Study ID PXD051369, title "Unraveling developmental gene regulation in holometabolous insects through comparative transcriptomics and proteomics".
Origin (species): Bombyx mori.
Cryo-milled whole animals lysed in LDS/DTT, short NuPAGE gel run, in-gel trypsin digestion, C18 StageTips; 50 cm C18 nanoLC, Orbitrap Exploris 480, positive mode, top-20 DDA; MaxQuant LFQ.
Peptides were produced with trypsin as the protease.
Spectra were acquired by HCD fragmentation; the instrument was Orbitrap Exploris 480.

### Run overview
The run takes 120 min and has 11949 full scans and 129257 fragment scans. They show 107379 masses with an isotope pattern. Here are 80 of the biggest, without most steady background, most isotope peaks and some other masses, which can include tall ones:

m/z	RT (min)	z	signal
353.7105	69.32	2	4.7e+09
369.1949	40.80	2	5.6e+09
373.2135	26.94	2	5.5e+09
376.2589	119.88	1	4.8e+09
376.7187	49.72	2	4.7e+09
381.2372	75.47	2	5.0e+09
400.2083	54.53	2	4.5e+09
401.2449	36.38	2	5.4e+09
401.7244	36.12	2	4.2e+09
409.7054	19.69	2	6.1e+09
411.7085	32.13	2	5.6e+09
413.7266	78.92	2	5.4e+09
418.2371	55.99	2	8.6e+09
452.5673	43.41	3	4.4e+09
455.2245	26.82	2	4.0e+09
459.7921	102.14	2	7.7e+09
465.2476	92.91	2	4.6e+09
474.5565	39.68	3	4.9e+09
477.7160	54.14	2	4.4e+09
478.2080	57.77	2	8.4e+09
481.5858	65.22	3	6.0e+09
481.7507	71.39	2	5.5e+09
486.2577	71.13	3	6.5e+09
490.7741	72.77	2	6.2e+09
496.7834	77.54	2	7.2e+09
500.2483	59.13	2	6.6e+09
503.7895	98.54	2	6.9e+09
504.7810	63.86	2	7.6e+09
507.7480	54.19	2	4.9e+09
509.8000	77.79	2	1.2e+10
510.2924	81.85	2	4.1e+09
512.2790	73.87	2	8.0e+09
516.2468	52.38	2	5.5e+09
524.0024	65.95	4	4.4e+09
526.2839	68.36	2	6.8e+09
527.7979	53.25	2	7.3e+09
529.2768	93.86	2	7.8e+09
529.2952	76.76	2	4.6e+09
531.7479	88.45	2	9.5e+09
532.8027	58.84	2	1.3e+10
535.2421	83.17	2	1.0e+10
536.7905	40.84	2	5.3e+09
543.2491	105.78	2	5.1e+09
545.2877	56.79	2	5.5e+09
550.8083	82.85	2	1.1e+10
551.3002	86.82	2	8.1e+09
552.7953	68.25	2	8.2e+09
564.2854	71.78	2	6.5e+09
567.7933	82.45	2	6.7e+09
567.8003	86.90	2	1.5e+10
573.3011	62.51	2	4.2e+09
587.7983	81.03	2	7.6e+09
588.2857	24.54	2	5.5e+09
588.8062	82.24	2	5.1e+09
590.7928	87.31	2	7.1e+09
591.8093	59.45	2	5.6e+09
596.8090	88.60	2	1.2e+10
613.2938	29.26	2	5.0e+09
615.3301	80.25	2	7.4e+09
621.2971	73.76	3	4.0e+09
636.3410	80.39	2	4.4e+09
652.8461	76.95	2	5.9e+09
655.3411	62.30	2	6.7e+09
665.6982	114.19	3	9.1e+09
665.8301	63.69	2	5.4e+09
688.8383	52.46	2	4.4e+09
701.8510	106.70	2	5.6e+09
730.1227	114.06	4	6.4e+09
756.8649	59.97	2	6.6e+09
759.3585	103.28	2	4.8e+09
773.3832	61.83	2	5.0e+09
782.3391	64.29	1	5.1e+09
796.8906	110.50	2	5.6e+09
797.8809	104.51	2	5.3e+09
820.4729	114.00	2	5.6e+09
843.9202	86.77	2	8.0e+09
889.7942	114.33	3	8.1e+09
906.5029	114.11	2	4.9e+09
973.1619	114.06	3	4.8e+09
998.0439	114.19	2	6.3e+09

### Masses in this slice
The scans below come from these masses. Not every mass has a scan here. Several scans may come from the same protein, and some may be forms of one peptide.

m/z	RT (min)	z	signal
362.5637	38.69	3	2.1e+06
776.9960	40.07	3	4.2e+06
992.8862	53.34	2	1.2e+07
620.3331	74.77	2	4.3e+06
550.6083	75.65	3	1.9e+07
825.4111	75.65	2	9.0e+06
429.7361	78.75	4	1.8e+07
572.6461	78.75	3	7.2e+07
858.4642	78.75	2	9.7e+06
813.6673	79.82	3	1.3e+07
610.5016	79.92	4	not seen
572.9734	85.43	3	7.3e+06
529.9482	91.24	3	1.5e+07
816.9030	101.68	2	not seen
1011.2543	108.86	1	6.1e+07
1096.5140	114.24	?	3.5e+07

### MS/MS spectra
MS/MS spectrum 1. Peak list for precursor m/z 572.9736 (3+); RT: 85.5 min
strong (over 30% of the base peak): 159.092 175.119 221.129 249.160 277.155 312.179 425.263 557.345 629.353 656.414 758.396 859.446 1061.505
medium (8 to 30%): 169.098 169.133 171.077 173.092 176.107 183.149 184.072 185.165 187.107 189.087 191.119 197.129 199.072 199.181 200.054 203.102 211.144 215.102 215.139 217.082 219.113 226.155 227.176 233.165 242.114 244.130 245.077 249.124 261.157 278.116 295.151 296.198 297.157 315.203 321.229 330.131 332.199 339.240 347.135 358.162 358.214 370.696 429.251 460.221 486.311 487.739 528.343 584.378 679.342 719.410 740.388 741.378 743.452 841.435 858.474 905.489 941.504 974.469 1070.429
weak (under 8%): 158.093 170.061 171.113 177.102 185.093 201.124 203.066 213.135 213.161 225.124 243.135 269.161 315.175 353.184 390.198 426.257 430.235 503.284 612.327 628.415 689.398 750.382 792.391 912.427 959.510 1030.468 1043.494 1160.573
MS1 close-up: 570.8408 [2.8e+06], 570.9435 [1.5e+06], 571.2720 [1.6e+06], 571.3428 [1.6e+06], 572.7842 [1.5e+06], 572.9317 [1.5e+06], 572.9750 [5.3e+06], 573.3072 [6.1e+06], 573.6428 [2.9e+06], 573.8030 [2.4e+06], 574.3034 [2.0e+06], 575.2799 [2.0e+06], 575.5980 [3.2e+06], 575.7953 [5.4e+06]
Candidate sequences:
1. KPLFAVSN[Deamidated]TEGFLHR (prob. 0.99)
Source protein: Serine protease nudel (692672, A0A8R2C6P3)
Fragment ions: y1-17 at 158.093, int(VS-18) at 169.098, int(AV) at 171.113, y1 at 175.119, int(PL-28) at 183.149, int(VS) at 187.107, int(N[Deamidated]T-28) at 189.087, int(FA-28) at 191.119, int(N[Deamidated]T-18) at 199.072, int(SN[Deamidated]) at 203.066, int(PL) at 211.144, y3^2 at 213.135, int(N[Deamidated]T) at 217.082, int(FA) at 219.113, b2 at 226.155, y2-17 at 295.151, y2 at 312.179, b3-18 at 321.229, int(LFA) at 332.199, b3 at 339.240, int(PLF) at 358.214, y6-18^2 at 370.696, y3 at 425.263, int(PLFA) at 429.251, b4 at 486.311, y8^2 at 487.739, b5 at 557.345, y5-17 at 612.327, a6 at 628.415, y5 at 629.353, b6 at 656.414, y6-18 at 740.388, b7 at 743.452, y6 at 758.396, b8 at 858.474, y7 at 859.446, b9-18 at 941.504, y8 at 974.469, y9-18 at 1043.494, y9 at 1061.505, y10 at 1160.573

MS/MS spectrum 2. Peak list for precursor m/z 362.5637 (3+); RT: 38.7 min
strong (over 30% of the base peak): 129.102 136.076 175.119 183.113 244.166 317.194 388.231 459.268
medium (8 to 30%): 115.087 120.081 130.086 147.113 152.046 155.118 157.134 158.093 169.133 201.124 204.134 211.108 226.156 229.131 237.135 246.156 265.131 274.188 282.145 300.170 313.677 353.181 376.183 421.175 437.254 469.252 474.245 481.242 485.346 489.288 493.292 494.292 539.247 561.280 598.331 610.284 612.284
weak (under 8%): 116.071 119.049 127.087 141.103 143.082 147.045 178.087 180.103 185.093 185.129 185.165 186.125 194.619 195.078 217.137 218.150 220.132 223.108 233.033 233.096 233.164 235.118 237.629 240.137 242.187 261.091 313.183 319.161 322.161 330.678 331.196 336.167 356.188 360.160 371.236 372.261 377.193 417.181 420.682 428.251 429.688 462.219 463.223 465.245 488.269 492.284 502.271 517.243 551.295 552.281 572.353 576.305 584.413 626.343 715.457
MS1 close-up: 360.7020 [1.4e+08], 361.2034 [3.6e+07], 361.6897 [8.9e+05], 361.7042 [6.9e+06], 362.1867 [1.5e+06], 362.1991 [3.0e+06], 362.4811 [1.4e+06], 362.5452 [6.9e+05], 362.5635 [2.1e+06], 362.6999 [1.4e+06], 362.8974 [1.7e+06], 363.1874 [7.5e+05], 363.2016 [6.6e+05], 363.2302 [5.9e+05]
Candidate sequences:
1. LKEMVLKPK (prob. 0.90)
Source protein: Serine protease nudel (692672, A0A8R2C6P3)
Fragment ions: y1-18 at 129.102, y1-17 at 130.086, y1 at 147.113, y2-18 at 226.156, b2 at 242.187, y2 at 244.166, y3 at 372.261, y4 at 485.346, b4 at 502.271, y5 at 584.413, y6 at 715.457

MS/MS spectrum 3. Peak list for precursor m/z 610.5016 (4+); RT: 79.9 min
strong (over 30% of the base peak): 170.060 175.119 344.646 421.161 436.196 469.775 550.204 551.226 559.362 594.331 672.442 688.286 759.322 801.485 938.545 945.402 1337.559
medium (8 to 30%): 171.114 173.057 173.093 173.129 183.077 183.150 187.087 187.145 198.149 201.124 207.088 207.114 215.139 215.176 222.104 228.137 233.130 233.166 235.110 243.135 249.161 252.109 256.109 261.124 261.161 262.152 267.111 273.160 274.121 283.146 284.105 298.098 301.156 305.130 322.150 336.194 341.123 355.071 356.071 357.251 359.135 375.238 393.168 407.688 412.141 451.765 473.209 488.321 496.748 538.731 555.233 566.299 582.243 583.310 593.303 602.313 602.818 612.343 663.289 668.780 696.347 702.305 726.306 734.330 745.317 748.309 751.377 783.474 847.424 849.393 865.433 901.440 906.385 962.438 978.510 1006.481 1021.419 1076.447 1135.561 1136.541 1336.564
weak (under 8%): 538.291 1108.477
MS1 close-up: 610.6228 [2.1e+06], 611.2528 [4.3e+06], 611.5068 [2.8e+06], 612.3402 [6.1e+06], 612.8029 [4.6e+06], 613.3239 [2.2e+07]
Candidate sequences:
1. GDWYAVC[Carbamidomethyl]HNPYMWAHDTC[Carbamidomethyl]R (prob. 0.99)
Source protein: Serine protease nudel (692672, A0A8R2C6P3)
Fragment ions: b2 at 173.057, y1 at 175.119, y4-18^2 at 267.111, b3-18 at 341.123, y5^2 at 344.646, b3 at 359.135, int(C[Carbamidomethyl]HN) at 412.141, y3 at 436.196, y7^2 at 473.209, y8^2 at 538.731, y4 at 551.226, y10^2 at 668.780, y5 at 688.286, y6 at 759.322, y7 at 945.402, y8 at 1076.447, y10 at 1336.564, y10 isotope at 1337.559

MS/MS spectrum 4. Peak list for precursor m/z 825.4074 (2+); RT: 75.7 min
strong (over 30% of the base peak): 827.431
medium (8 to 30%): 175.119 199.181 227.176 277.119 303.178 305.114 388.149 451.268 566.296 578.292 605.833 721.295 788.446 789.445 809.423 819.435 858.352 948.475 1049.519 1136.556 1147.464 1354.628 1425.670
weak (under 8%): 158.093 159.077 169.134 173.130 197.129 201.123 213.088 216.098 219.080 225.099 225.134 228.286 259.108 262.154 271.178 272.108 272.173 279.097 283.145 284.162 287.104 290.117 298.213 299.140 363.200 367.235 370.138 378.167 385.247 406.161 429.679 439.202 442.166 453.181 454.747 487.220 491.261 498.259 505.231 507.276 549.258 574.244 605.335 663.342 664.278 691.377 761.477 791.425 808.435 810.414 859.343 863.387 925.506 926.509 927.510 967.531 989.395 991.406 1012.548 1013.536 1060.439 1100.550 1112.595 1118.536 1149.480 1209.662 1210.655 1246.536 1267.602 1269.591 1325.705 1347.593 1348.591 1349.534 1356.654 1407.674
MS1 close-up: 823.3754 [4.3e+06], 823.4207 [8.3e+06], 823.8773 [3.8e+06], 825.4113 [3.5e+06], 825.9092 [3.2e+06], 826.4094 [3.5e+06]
Candidate sequences:
1. YYDPVSHPAFLQGR (prob. 0.90)
Source protein: Serine protease nudel (692672, A0A8R2C6P3)
Fragment ions: y1-17 at 158.093, y1 at 175.119, a2 at 299.140, b3 at 442.166, y8-17^2 at 454.747, y9-17^2 at 498.259, y6 at 691.377, y7 at 788.446, y8 at 925.506, y9 at 1012.548

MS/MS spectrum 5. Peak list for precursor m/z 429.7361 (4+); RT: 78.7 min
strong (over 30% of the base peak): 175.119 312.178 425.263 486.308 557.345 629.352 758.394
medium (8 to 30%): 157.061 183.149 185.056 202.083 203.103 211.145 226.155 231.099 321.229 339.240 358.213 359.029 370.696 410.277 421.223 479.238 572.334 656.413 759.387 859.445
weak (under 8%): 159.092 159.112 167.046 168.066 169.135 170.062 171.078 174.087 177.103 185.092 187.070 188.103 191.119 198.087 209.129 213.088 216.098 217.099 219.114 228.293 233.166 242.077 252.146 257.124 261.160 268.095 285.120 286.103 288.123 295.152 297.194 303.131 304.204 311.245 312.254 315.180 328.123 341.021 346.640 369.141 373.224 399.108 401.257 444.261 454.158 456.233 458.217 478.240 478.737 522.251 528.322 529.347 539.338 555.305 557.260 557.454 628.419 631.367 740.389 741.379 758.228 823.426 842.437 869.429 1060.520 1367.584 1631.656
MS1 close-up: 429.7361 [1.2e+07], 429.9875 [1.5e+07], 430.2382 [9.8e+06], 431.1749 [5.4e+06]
Compared with scan 1, the neutral mass is about 0.98 Da lighter. The peaks in common include scan 1's b5, b6, y1, y2, y3, y5, y6 and y7. Moved by the same mass: that scan's y9 to 1060.520.
Candidate sequences:
1. KPLFAVSNTEGFLHR (prob. 0.99)
Source protein: Serine protease nudel (692672, A0A8R2C6P3)
Fragment ions: int(SN-28) at 174.087, y1 at 175.119, int(PL-28) at 183.149, int(EG) at 187.070, int(NT-28) at 188.103, int(FA-28) at 191.119, int(NT-18) at 198.087, int(SN) at 202.083, int(TE-28) at 203.103, b2-17 at 209.129, int(PL) at 211.145, int(TE-18) at 213.088, int(NT) at 216.098, int(FA) at 219.114, b2 at 226.155, int(TE) at 231.099, int(LF-28) at 233.166, int(LF) at 261.160, int(SNT-18) at 285.120, y2-17 at 295.152, int(SNT) at 303.131, a3 at 311.245, y2 at 312.178, y5^2 at 315.180, b3-18 at 321.229, b3 at 339.240, int(PLF) at 358.213, y6-18^2 at 370.696, y7-18^2 at 421.223, y3 at 425.263, y8-18^2 at 478.240, y8-17^2 at 478.737, b4 at 486.308, y9-17^2 at 522.251, int(PLFAV) at 528.322, a5 at 529.347, b5-18 at 539.338, y4-17 at 555.305, b5 at 557.345, y4 at 572.334, a6 at 628.419, y5 at 629.352, b6 at 656.413, y6-18 at 740.389, y6 at 758.394, y7 at 859.445, y9 at 1060.520

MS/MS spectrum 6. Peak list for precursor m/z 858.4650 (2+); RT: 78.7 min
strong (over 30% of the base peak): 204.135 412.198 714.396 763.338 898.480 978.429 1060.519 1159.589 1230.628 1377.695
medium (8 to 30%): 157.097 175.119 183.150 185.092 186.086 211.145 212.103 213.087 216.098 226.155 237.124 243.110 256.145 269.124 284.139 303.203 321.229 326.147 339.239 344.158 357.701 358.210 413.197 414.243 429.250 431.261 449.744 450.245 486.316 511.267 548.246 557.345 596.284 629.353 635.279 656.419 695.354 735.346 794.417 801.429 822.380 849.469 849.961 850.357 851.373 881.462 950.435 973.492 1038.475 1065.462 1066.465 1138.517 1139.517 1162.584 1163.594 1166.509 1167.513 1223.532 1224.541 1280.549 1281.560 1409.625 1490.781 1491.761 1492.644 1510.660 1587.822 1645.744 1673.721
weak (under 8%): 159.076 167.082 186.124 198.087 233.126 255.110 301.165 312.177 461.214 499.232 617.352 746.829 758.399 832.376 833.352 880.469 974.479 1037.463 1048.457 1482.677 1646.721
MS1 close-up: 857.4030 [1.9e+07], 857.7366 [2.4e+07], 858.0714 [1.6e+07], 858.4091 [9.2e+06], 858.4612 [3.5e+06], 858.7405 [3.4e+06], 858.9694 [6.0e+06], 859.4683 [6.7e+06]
The same neutral mass as scan 5, in a different charge state and at about the same time. Shared peaks include scan 5's b4, b5, b6, y1, y2, y5, y6 and y9.
Candidate sequences:
1. KPLFAVSNTEGFLHR (prob. 0.99)
Source protein: Serine protease nudel (692672, A0A8R2C6P3)
Fragment ions: y1 at 175.119, b2 at 226.155, y2 at 312.177, b3-18 at 321.229, b3 at 339.239, int(PLF) at 358.210, b8^2 at 429.250, b4 at 486.316, b5 at 557.345, y5 at 629.353, b6 at 656.419, y6 at 758.399, y14^2 at 794.417, parent-18^2 at 849.469, parent-17^2 at 849.961, y8 at 973.492, y9 at 1060.519, y10 at 1159.589, y11 at 1230.628, y12 at 1377.695, y13 at 1490.781, y14 at 1587.822

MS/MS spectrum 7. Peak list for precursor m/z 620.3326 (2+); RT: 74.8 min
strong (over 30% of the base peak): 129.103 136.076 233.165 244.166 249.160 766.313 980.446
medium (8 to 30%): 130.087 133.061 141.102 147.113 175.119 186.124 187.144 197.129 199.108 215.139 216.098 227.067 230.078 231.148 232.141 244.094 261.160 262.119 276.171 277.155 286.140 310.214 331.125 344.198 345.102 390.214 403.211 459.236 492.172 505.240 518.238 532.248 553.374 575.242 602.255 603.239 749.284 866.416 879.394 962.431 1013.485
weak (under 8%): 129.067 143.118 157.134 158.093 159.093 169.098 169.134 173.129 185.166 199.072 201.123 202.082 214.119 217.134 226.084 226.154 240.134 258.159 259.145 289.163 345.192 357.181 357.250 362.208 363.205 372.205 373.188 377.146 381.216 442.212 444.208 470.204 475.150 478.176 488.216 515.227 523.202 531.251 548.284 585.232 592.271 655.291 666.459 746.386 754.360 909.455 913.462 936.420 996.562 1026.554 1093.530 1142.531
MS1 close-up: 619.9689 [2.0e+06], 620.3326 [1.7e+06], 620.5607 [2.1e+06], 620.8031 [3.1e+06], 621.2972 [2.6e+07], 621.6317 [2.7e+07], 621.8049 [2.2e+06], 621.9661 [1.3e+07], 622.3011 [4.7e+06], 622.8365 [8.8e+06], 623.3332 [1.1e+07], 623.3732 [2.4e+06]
Candidate sequences:
1. DQSNEIPVIPK (prob. 0.90)
Source protein: Serine protease nudel (692672, A0A8R2C6P3)
Fragment ions: y1-18 at 129.103, y1-17 at 130.087, y1 at 147.113, a2 at 216.098, b2-18 at 226.084, y2-18 at 226.154, b2-17 at 227.067, b2 at 244.094, y2 at 244.166, b3 at 331.125, y3 at 357.250, y5 at 553.374, y6 at 666.459, y9 at 996.562
Probable second peptide in the scan: YLVTNEEFGYQHSFK [z=3] - b2 at 277.155, y3 at 381.216, y7 at 866.416, y8 at 1013.485, y9 at 1142.531

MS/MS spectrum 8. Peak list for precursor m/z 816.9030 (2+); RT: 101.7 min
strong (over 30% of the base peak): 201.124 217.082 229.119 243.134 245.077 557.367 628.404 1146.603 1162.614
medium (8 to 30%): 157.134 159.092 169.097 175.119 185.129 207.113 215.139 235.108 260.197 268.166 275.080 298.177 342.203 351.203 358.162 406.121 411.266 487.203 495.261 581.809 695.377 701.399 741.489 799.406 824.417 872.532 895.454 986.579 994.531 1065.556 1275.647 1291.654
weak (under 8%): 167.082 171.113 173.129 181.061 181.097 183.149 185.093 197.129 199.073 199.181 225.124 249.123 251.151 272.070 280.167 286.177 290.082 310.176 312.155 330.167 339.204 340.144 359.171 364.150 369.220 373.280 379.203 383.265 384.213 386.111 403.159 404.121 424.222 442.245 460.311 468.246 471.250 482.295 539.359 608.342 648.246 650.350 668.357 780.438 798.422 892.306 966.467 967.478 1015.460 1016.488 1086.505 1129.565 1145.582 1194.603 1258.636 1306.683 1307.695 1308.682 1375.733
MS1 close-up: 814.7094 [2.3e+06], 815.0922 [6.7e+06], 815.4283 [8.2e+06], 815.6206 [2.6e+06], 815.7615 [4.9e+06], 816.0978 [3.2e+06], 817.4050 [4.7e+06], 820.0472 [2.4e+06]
Candidate sequences:
1. DELEC[Carbamidomethyl]NMLAPSLLK (prob. 0.99)
Source protein: Serine protease nudel (692672, A0A8R2C6P3)
Fragment ions: a2 at 217.082, b2 at 245.077, y2 at 260.197, int(PSL-18) at 280.167, int(PSL) at 298.177, a3 at 330.167, b3 at 358.162, y3 at 373.280, int(EC[Carbamidomethyl]N-18) at 386.111, int(EC[Carbamidomethyl]N) at 404.121, int(C[Carbamidomethyl]NM) at 406.121, y4 at 460.311, b4 at 487.203, y5-18 at 539.359, y5 at 557.367, y6 at 628.404, y7 at 741.489, y8 at 872.532, y9 at 986.579, y10 at 1146.603, y11 at 1275.647
Probable second peptide in the scan: DLIEPAVAESLANYK [z=2] - b2 at 229.119, y2 at 310.176, b3 at 342.203, y3 at 424.222, y4 at 495.261, y5 at 608.342, y6 at 695.377, y7 at 824.417, y8 at 895.454, y10 at 1065.556, y11 at 1162.614, y12 at 1291.654

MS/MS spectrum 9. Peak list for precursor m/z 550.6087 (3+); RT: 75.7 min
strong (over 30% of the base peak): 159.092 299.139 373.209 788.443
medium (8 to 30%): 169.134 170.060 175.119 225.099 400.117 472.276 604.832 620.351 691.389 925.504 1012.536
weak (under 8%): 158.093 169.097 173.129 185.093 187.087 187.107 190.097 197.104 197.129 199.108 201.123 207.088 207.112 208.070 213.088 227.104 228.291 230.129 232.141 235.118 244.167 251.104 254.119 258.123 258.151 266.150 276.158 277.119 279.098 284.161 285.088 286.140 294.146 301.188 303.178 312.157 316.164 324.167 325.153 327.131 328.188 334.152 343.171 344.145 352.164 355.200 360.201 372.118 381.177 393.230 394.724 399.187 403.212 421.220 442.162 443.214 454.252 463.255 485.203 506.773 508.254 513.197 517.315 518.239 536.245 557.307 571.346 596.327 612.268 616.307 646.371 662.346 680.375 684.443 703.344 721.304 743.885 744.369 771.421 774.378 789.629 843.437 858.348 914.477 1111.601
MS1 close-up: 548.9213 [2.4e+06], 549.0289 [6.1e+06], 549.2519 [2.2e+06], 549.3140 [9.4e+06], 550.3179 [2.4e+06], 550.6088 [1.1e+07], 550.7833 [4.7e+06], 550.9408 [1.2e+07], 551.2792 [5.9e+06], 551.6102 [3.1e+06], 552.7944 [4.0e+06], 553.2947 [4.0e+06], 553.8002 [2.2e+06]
The same neutral mass as scan 4, in a different charge state and at about the same time. The peaks in common include that scan's b3, y1, y6, y7, y8 and y9.
Candidate sequences:
1. YYDPVSHPAFLQGR (prob. 0.99)
Source protein: Serine protease nudel (692672, A0A8R2C6P3)
Fragment ions: y1-17 at 158.093, int(PA) at 169.097, int(PV-28) at 169.134, y1 at 175.119, int(DP-28) at 185.093, int(VS) at 187.107, int(SH-28) at 197.104, int(PV) at 197.129, int(SH-18) at 207.088, int(DP) at 213.088, int(SH) at 225.099, y2 at 232.141, int(HP) at 235.118, int(YD-28) at 251.104, int(PVS-18) at 266.150, int(YD) at 279.098, int(PVS) at 284.161, a2 at 299.139, int(DPV) at 312.157, int(PAF) at 316.164, int(VSH) at 324.167, b2 at 327.131, y3-17 at 343.171, y3 at 360.201, y7^2 at 394.724, int(DPVS) at 399.187, int(PVSH) at 421.220, b3 at 442.162, y8^2 at 463.255, y9^2 at 506.773, int(PAFLQ) at 557.307, y11^2 at 604.832, y5 at 620.351, y12^2 at 662.346, y6 at 691.389, y13^2 at 743.885, y7-17 at 771.421, y7 at 788.443, y8 at 925.504, y9 at 1012.536, y10 at 1111.601

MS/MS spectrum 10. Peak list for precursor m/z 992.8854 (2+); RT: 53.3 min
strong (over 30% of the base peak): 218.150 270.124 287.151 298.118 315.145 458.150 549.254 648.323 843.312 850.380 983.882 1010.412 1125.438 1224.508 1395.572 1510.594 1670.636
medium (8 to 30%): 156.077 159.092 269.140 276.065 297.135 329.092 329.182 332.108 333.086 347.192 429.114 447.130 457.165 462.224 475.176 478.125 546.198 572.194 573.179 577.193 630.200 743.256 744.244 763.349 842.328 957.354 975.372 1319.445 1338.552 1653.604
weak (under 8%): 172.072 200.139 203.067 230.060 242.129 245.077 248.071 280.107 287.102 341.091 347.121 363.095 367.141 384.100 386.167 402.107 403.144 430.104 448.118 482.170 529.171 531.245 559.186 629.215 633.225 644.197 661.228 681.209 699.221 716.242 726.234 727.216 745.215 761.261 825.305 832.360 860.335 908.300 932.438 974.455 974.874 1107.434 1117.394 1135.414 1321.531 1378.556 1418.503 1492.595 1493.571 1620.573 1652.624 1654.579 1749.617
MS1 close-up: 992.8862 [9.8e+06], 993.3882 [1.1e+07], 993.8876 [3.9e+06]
Candidate sequences:
1. QWC[Carbamidomethyl]DGNVDC[Carbamidomethyl]SDVSDEAK (prob. 0.99)
Source protein: Serine protease nudel (692672, A0A8R2C6P3)
Fragment ions: imm(W) at 159.092, int(GN) at 172.072, y2-18 at 200.139, int(SD) at 203.067, y2 at 218.150, int(C[Carbamidomethyl]S-18) at 230.060, int(DE) at 245.077, int(C[Carbamidomethyl]S) at 248.071, int(C[Carbamidomethyl]D) at 276.065, a2 at 287.151, b2-18 at 297.135, b2-17 at 298.118, b2 at 315.145, y3-18 at 329.182, int(SDE) at 332.108, int(C[Carbamidomethyl]DG) at 333.086, int(WC[Carbamidomethyl]) at 347.121, y3 at 347.192, int(DC[Carbamidomethyl]S) at 363.095, int(DGNV) at 386.167, int(SDEA) at 403.144, int(C[Carbamidomethyl]DGN) at 447.130, b3-18 at 457.165, b3-17 at 458.150, y4 at 462.224, b3 at 475.176, int(DC[Carbamidomethyl]SD) at 478.125, y5-18 at 531.245, y5 at 549.254, b4-18 at 572.194, b4-17 at 573.179, b5-18 at 629.215, b5-17 at 630.200, y6 at 648.323, b6-18 at 743.256, b6-17 at 744.244, b6 at 761.261, y7 at 763.349, y8-18 at 832.360, b7-18 at 842.328, b7-17 at 843.312, y8 at 850.380, b7 at 860.335, b8-18 at 957.354, b8 at 975.372, parent-18^2 at 983.882, y9 at 1010.412, y10-18 at 1107.434, b9-18 at 1117.394, y10 at 1125.438, y11 at 1224.508, b11-18 at 1319.445, y12-17 at 1321.531, y12 at 1338.552, y13-17 at 1378.556, y13 at 1395.572, b12-18 at 1418.503, y14-18 at 1492.595, y14-17 at 1493.571, y14 at 1510.594, b14-18 at 1620.573, y15-18 at 1652.624, y15-17 at 1653.604, y15 at 1670.636, b15-18 at 1749.617

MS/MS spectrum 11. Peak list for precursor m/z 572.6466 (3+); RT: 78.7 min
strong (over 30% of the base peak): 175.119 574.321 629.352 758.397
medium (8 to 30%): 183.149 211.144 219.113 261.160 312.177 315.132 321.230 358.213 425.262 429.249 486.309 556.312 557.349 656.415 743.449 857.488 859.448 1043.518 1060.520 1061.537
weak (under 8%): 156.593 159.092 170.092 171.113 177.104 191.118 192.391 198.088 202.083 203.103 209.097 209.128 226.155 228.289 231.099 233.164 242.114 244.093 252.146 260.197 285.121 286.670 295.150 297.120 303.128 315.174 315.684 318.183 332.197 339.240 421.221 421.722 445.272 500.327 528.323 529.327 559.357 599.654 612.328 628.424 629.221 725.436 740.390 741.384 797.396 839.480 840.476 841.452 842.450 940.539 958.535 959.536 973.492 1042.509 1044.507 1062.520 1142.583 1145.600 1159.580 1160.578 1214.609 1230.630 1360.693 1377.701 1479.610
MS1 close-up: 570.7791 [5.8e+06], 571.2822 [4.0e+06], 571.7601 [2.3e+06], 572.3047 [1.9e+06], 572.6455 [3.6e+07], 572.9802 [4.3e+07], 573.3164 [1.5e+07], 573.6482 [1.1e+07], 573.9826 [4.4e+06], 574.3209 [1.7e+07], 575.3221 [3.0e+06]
Same neutral mass as scan 6, at another charge and at about the same time. The peaks in common include that scan's y2, y5, y6, y8, y9, y10, y11 and y12.
Candidate sequences:
1. KPLFAVSNTEGFLHR (prob. 0.99)
Source protein: Serine protease nudel (692672, A0A8R2C6P3)
Fragment ions: y2^2 at 156.593, int(AV) at 171.113, y1 at 175.119, int(PL-28) at 183.149, int(FA-28) at 191.118, int(SN) at 202.083, int(TE-28) at 203.103, b2-17 at 209.128, int(PL) at 211.144, int(FA) at 219.113, b2 at 226.155, int(TE) at 231.099, int(LF-28) at 233.164, int(LF) at 261.160, y4^2 at 286.670, y2-17 at 295.150, y2 at 312.177, int(FAV) at 318.183, b3-18 at 321.230, int(LFA) at 332.197, b3 at 339.240, int(PLF) at 358.213, y7-18^2 at 421.221, y3 at 425.262, b8^2 at 429.249, b4 at 486.309, int(PLFAV) at 528.323, b5 at 557.349, y5-17 at 612.328, a6 at 628.424, y5 at 629.352, b6 at 656.415, b7-18 at 725.436, y6-18 at 740.390, b7 at 743.449, y6 at 758.397, b8-18 at 839.480, b8-17 at 840.476, b8 at 857.488, y7 at 859.448, b9-18 at 940.539, b9 at 958.535, b9 isotope at 959.536, y8 at 973.492, y9-18 at 1042.509, y9 at 1060.520, y10 at 1159.580, y10 isotope at 1160.578, y11 at 1230.630, y12 at 1377.701

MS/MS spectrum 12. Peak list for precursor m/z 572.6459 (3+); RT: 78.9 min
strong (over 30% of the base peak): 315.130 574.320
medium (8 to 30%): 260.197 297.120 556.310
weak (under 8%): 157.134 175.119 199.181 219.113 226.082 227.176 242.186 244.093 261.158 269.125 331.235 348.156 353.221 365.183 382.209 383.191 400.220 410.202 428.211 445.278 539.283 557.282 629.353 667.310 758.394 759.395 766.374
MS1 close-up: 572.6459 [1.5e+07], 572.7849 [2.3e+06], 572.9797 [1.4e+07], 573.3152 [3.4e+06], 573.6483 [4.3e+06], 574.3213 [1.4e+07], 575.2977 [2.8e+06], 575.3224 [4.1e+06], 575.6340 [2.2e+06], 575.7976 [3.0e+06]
Same neutral mass as scan 6, at another charge and at about the same time. The peaks in common include scan 6's y1, y5 and y6.
Candidate sequences:
1. KPLFAVSNTEGFLHR (prob. 0.60)
Source protein: Serine protease nudel (692672, A0A8R2C6P3), if the peptide is right
Fragment ions: y1 at 175.119, y5 at 629.353, y6 at 758.394

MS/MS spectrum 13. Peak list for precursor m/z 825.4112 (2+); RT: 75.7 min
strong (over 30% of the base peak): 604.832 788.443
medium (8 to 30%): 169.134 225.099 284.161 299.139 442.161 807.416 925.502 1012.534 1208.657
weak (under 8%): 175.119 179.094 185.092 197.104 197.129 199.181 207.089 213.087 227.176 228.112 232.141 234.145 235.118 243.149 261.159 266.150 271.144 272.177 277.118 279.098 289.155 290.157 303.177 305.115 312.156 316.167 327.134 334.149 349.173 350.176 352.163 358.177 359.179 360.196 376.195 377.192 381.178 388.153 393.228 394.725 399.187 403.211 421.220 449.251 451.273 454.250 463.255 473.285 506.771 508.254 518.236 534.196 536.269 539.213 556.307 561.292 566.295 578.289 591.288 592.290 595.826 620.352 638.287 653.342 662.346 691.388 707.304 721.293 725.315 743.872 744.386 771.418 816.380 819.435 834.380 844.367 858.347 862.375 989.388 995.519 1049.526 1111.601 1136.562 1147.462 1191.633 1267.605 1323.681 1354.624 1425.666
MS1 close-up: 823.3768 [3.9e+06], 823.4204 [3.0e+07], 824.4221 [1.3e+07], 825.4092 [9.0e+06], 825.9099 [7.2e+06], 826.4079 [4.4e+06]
Same neutral mass as scan 9, at another charge and at about the same time. The peaks in common include scan 9's y8, y8^2, y9, y9^2, y10, y11^2, y12^2 and y13^2.
Candidate sequences:
1. YYDPVSHPAFLQGR (prob. 0.99)
Source protein: Serine protease nudel (692672, A0A8R2C6P3)
Fragment ions: int(PV-28) at 169.134, y1 at 175.119, int(DP-28) at 185.092, int(SH-28) at 197.104, int(PV) at 197.129, int(SH-18) at 207.089, int(DP) at 213.087, int(SH) at 225.099, y2 at 232.141, int(HP) at 235.118, int(FL) at 261.159, int(PVS-18) at 266.150, int(YD) at 279.098, int(PVS) at 284.161, a2 at 299.139, int(DPV) at 312.156, int(PAF) at 316.167, b2 at 327.134, y3 at 360.196, y7^2 at 394.725, int(DPVS) at 399.187, int(PVSH) at 421.220, b3 at 442.161, y8^2 at 463.255, y4 at 473.285, y9^2 at 506.771, b4 at 539.213, y10^2 at 556.307, y11-18^2 at 595.826, y11^2 at 604.832, y5 at 620.352, b5 at 638.287, y12-18^2 at 653.342, y12^2 at 662.346, y6 at 691.388, b6-18 at 707.304, b6 at 725.315, y13^2 at 743.872, y7-17 at 771.418, y7 at 788.443, a7 at 834.380, b7-18 at 844.367, b7 at 862.375, y8 at 925.502, y9 at 1012.534, y10 at 1111.601, y11-17 at 1191.633, y11 at 1208.657, y12 at 1323.681

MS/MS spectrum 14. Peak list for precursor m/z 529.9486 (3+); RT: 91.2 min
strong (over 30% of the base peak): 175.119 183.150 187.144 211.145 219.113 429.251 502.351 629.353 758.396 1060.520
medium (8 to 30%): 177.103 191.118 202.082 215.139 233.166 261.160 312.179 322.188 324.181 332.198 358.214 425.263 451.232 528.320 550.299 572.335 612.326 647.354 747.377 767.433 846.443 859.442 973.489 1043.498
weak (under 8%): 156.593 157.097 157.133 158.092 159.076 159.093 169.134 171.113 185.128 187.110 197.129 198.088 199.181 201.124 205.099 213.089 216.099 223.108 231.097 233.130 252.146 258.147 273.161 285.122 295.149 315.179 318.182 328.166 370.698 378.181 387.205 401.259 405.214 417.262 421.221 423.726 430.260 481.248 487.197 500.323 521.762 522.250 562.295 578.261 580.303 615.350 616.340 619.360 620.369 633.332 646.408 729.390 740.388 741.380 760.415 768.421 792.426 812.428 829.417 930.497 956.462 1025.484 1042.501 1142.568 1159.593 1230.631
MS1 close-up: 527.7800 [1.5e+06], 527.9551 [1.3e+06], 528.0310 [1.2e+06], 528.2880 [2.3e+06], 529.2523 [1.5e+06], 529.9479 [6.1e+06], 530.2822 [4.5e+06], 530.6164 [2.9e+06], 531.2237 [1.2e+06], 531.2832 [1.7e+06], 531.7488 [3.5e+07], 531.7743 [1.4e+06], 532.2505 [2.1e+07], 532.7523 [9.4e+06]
Compared with scan 5, the neutral mass is about 128.09 Da lighter. Recurring here: that scan's y2, y3, y4, y5, y5^2, y6, y7 and y9. Shifted by that mass: scan 5's b3 to 211.145 (b2 here), b4 to 358.214 (b3 here), b5 to 429.251 (b4 here), b6 to 528.320 (b5 here).
Candidate sequences:
1. PLFAVSNTEGFLHR (prob. 0.99)
Source protein: Serine protease nudel (692672, A0A8R2C6P3)
Fragment ions: y2^2 at 156.593, y1-17 at 158.092, int(AV) at 171.113, y1 at 175.119, int(GF-28) at 177.103, a2 at 183.150, int(VS) at 187.110, int(FA-28) at 191.118, int(NT-18) at 198.088, int(SN) at 202.082, int(GF) at 205.099, b2 at 211.145, int(TE-18) at 213.089, int(NT) at 216.099, int(FA) at 219.113, int(TE) at 231.097, int(LF-28) at 233.166, int(AVS) at 258.147, int(LF) at 261.160, y2-17 at 295.149, y2 at 312.179, y5^2 at 315.179, int(FAV) at 318.182, int(LFA) at 332.198, b3 at 358.214, y6-18^2 at 370.698, a4 at 401.259, int(FAVS) at 405.214, y7-18^2 at 421.221, y3 at 425.263, b4 at 429.251, a5 at 500.323, y9-18^2 at 521.762, y9-17^2 at 522.250, b5 at 528.320, y4 at 572.335, y10^2 at 580.303, y5-17 at 612.326, b6 at 615.350, y5 at 629.353, b7 at 729.390, y6-18 at 740.388, y6 at 758.396, b8-18 at 812.428, y7 at 859.442, y8-17 at 956.462, y8 at 973.489, y9-18 at 1042.501, y9-17 at 1043.498, y9 at 1060.520, y10-17 at 1142.568, y10 at 1159.593, y11 at 1230.631

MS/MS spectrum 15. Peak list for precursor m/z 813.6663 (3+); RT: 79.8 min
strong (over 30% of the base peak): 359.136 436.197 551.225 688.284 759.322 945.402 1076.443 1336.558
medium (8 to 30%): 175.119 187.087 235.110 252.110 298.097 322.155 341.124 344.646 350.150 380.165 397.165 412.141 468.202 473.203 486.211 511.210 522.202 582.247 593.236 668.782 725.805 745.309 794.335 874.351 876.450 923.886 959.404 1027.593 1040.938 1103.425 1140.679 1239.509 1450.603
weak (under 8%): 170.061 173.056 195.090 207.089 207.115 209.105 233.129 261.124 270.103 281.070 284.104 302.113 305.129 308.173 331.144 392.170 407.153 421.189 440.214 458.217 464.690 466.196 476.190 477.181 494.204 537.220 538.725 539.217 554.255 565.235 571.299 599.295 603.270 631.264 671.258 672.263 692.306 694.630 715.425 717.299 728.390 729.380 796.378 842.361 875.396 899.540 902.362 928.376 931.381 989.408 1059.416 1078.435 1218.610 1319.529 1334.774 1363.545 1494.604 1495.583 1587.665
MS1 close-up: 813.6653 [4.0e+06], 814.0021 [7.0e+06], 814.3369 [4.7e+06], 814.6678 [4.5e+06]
The same neutral mass as scan 3, at another charge and at about the same time. Recurring here: that scan's y5^2, y6, y7, y7^2, y8, y8^2, y10 and y10^2.
Candidate sequences:
1. GDWYAVC[Carbamidomethyl]HNPYMWAHDTC[Carbamidomethyl]R (prob. 0.99)
Source protein: Serine protease nudel (692672, A0A8R2C6P3)
Fragment ions: b2 at 173.056, y1 at 175.119, int(YA-28) at 207.115, int(AH) at 209.105, int(PY-28) at 233.129, int(YA) at 235.110, int(HN) at 252.110, int(PY) at 261.124, int(C[Carbamidomethyl]H-28) at 270.103, int(C[Carbamidomethyl]H) at 298.097, int(DW) at 302.113, int(WY-28) at 322.155, a3 at 331.144, b3-18 at 341.124, y5^2 at 344.646, int(WY) at 350.150, b3 at 359.136, y6^2 at 380.165, int(VC[Carbamidomethyl]H) at 397.165, int(C[Carbamidomethyl]HN) at 412.141, int(WYA) at 421.189, y3 at 436.197, y7-17^2 at 464.690, int(AVC[Carbamidomethyl]H) at 468.202, y7^2 at 473.203, a4 at 494.204, int(VC[Carbamidomethyl]HN) at 511.210, b4 at 522.202, y8^2 at 538.725, y4 at 551.225, b5 at 593.236, y10^2 at 668.782, y5-17 at 671.258, y5 at 688.284, b6 at 692.306, y11^2 at 725.805, y6 at 759.322, y12^2 at 794.335, y13^2 at 874.351, y14^2 at 923.886, y7-17 at 928.376, y7 at 945.402, y15^2 at 959.404, y16^2 at 1040.938, y8-17 at 1059.416, y8 at 1076.443, y9 at 1239.509, y10-17 at 1319.529, y10 at 1336.558, b11 at 1363.545, y11 at 1450.603, b12 at 1494.604, y12 at 1587.665

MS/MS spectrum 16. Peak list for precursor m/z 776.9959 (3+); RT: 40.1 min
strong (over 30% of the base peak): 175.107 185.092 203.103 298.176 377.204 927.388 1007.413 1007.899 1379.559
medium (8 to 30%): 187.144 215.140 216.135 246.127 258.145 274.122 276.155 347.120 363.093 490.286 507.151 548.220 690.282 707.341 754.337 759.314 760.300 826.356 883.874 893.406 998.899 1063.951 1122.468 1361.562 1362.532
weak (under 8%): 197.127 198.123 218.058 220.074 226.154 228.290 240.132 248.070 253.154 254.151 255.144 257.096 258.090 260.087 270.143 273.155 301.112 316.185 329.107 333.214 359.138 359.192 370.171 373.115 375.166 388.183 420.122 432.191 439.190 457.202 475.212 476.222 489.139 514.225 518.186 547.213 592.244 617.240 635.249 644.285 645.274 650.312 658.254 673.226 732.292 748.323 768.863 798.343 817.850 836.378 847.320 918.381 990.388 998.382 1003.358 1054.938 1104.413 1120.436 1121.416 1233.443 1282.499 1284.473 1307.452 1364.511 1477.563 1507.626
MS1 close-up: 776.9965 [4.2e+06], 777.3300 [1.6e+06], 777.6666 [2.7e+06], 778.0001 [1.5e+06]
Candidate sequences:
1. TTLC[Carbamidomethyl]SDGSKPC[Carbamidomethyl]DNGEGC[Carbamidomethyl]ITEK (prob. 0.99)
Source protein: Serine protease nudel (692672, A0A8R2C6P3)
Fragment ions: a2 at 175.107, b2-18 at 185.092, int(TL-28) at 187.144, int(TL-18) at 197.127, int(SK-18) at 198.123, b2 at 203.103, int(TL) at 215.140, int(SK) at 216.135, int(GC[Carbamidomethyl]) at 218.058, int(C[Carbamidomethyl]S-28) at 220.074, int(KP) at 226.154, int(LC[Carbamidomethyl]-28) at 246.127, int(C[Carbamidomethyl]S) at 248.070, int(GSK-18) at 255.144, int(PC[Carbamidomethyl]) at 258.090, y2-18 at 258.145, int(SDG) at 260.087, int(GSK) at 273.155, int(LC[Carbamidomethyl]) at 274.122, y2 at 276.155, b3-18 at 298.176, int(NGE) at 301.112, b3 at 316.185, int(SDGS) at 347.120, y3-18 at 359.192, int(PC[Carbamidomethyl]D) at 373.115, y3 at 377.204, int(DGSK) at 388.183, int(GC[Carbamidomethyl]IT) at 432.191, b4 at 476.222, y4 at 490.286, y5 at 650.312, int(PC[Carbamidomethyl]DNGE) at 673.226, y12^2 at 690.282, y6 at 707.341, y13^2 at 754.337, y15-17^2 at 817.850, y15^2 at 826.356, y7 at 836.378, y16^2 at 883.874, y8 at 893.406, y17-18^2 at 918.381, y17^2 at 927.388, y18-18^2 at 998.382, y18-17^2 at 998.899, y18^2 at 1007.413, y19-18^2 at 1054.938, y19^2 at 1063.951, y10 at 1122.468, y11 at 1282.499, y12-18 at 1361.562, y12-17 at 1362.532, y12 at 1379.559, y13 at 1507.626

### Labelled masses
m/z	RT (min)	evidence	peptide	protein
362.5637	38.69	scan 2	LKEMVLKPK	Serine protease nudel (A0A8R2C6P3)
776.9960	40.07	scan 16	TTLC[Carbamidomethyl]SDGSKPC[Carbamidomethyl]DNGEGC[Carbamidomethyl]ITEK	Serine protease nudel (A0A8R2C6P3)
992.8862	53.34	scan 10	QWC[Carbamidomethyl]DGNVDC[Carbamidomethyl]SDVSDEAK	Serine protease nudel (A0A8R2C6P3)
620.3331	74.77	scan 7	DQSNEIPVIPK	Serine protease nudel (A0A8R2C6P3)
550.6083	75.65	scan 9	YYDPVSHPAFLQGR	Serine protease nudel (A0A8R2C6P3)
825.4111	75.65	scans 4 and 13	YYDPVSHPAFLQGR	Serine protease nudel (A0A8R2C6P3)
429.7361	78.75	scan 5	KPLFAVSNTEGFLHR	Serine protease nudel (A0A8R2C6P3)
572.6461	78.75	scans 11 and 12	KPLFAVSNTEGFLHR	Serine protease nudel (A0A8R2C6P3)
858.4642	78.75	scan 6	KPLFAVSNTEGFLHR	Serine protease nudel (A0A8R2C6P3)
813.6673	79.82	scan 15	GDWYAVC[Carbamidomethyl]HNPYMWAHDTC[Carbamidomethyl]R	Serine protease nudel (A0A8R2C6P3)
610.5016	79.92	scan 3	GDWYAVC[Carbamidomethyl]HNPYMWAHDTC[Carbamidomethyl]R	Serine protease nudel (A0A8R2C6P3)
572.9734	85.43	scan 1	KPLFAVSN[Deamidated]TEGFLHR	Serine protease nudel (A0A8R2C6P3)
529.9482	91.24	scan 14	PLFAVSNTEGFLHR	Serine protease nudel (A0A8R2C6P3)
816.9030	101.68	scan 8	DELEC[Carbamidomethyl]NMLAPSLLK	Serine protease nudel (A0A8R2C6P3)
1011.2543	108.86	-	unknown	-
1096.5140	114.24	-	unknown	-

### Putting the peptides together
- Scans 1, 2, 3, 4, 5, 6, 7, 8, 9, 10, 11, 13, 14, 15 and 16: 9 peptides of Serine protease nudel (692672, A0A8R2C6P3). These scans cover residues 167-175, 179-189, 294-307, 346-383, 450-478 and 482-500 of its 2014 residues. Scan 12 may belong here too.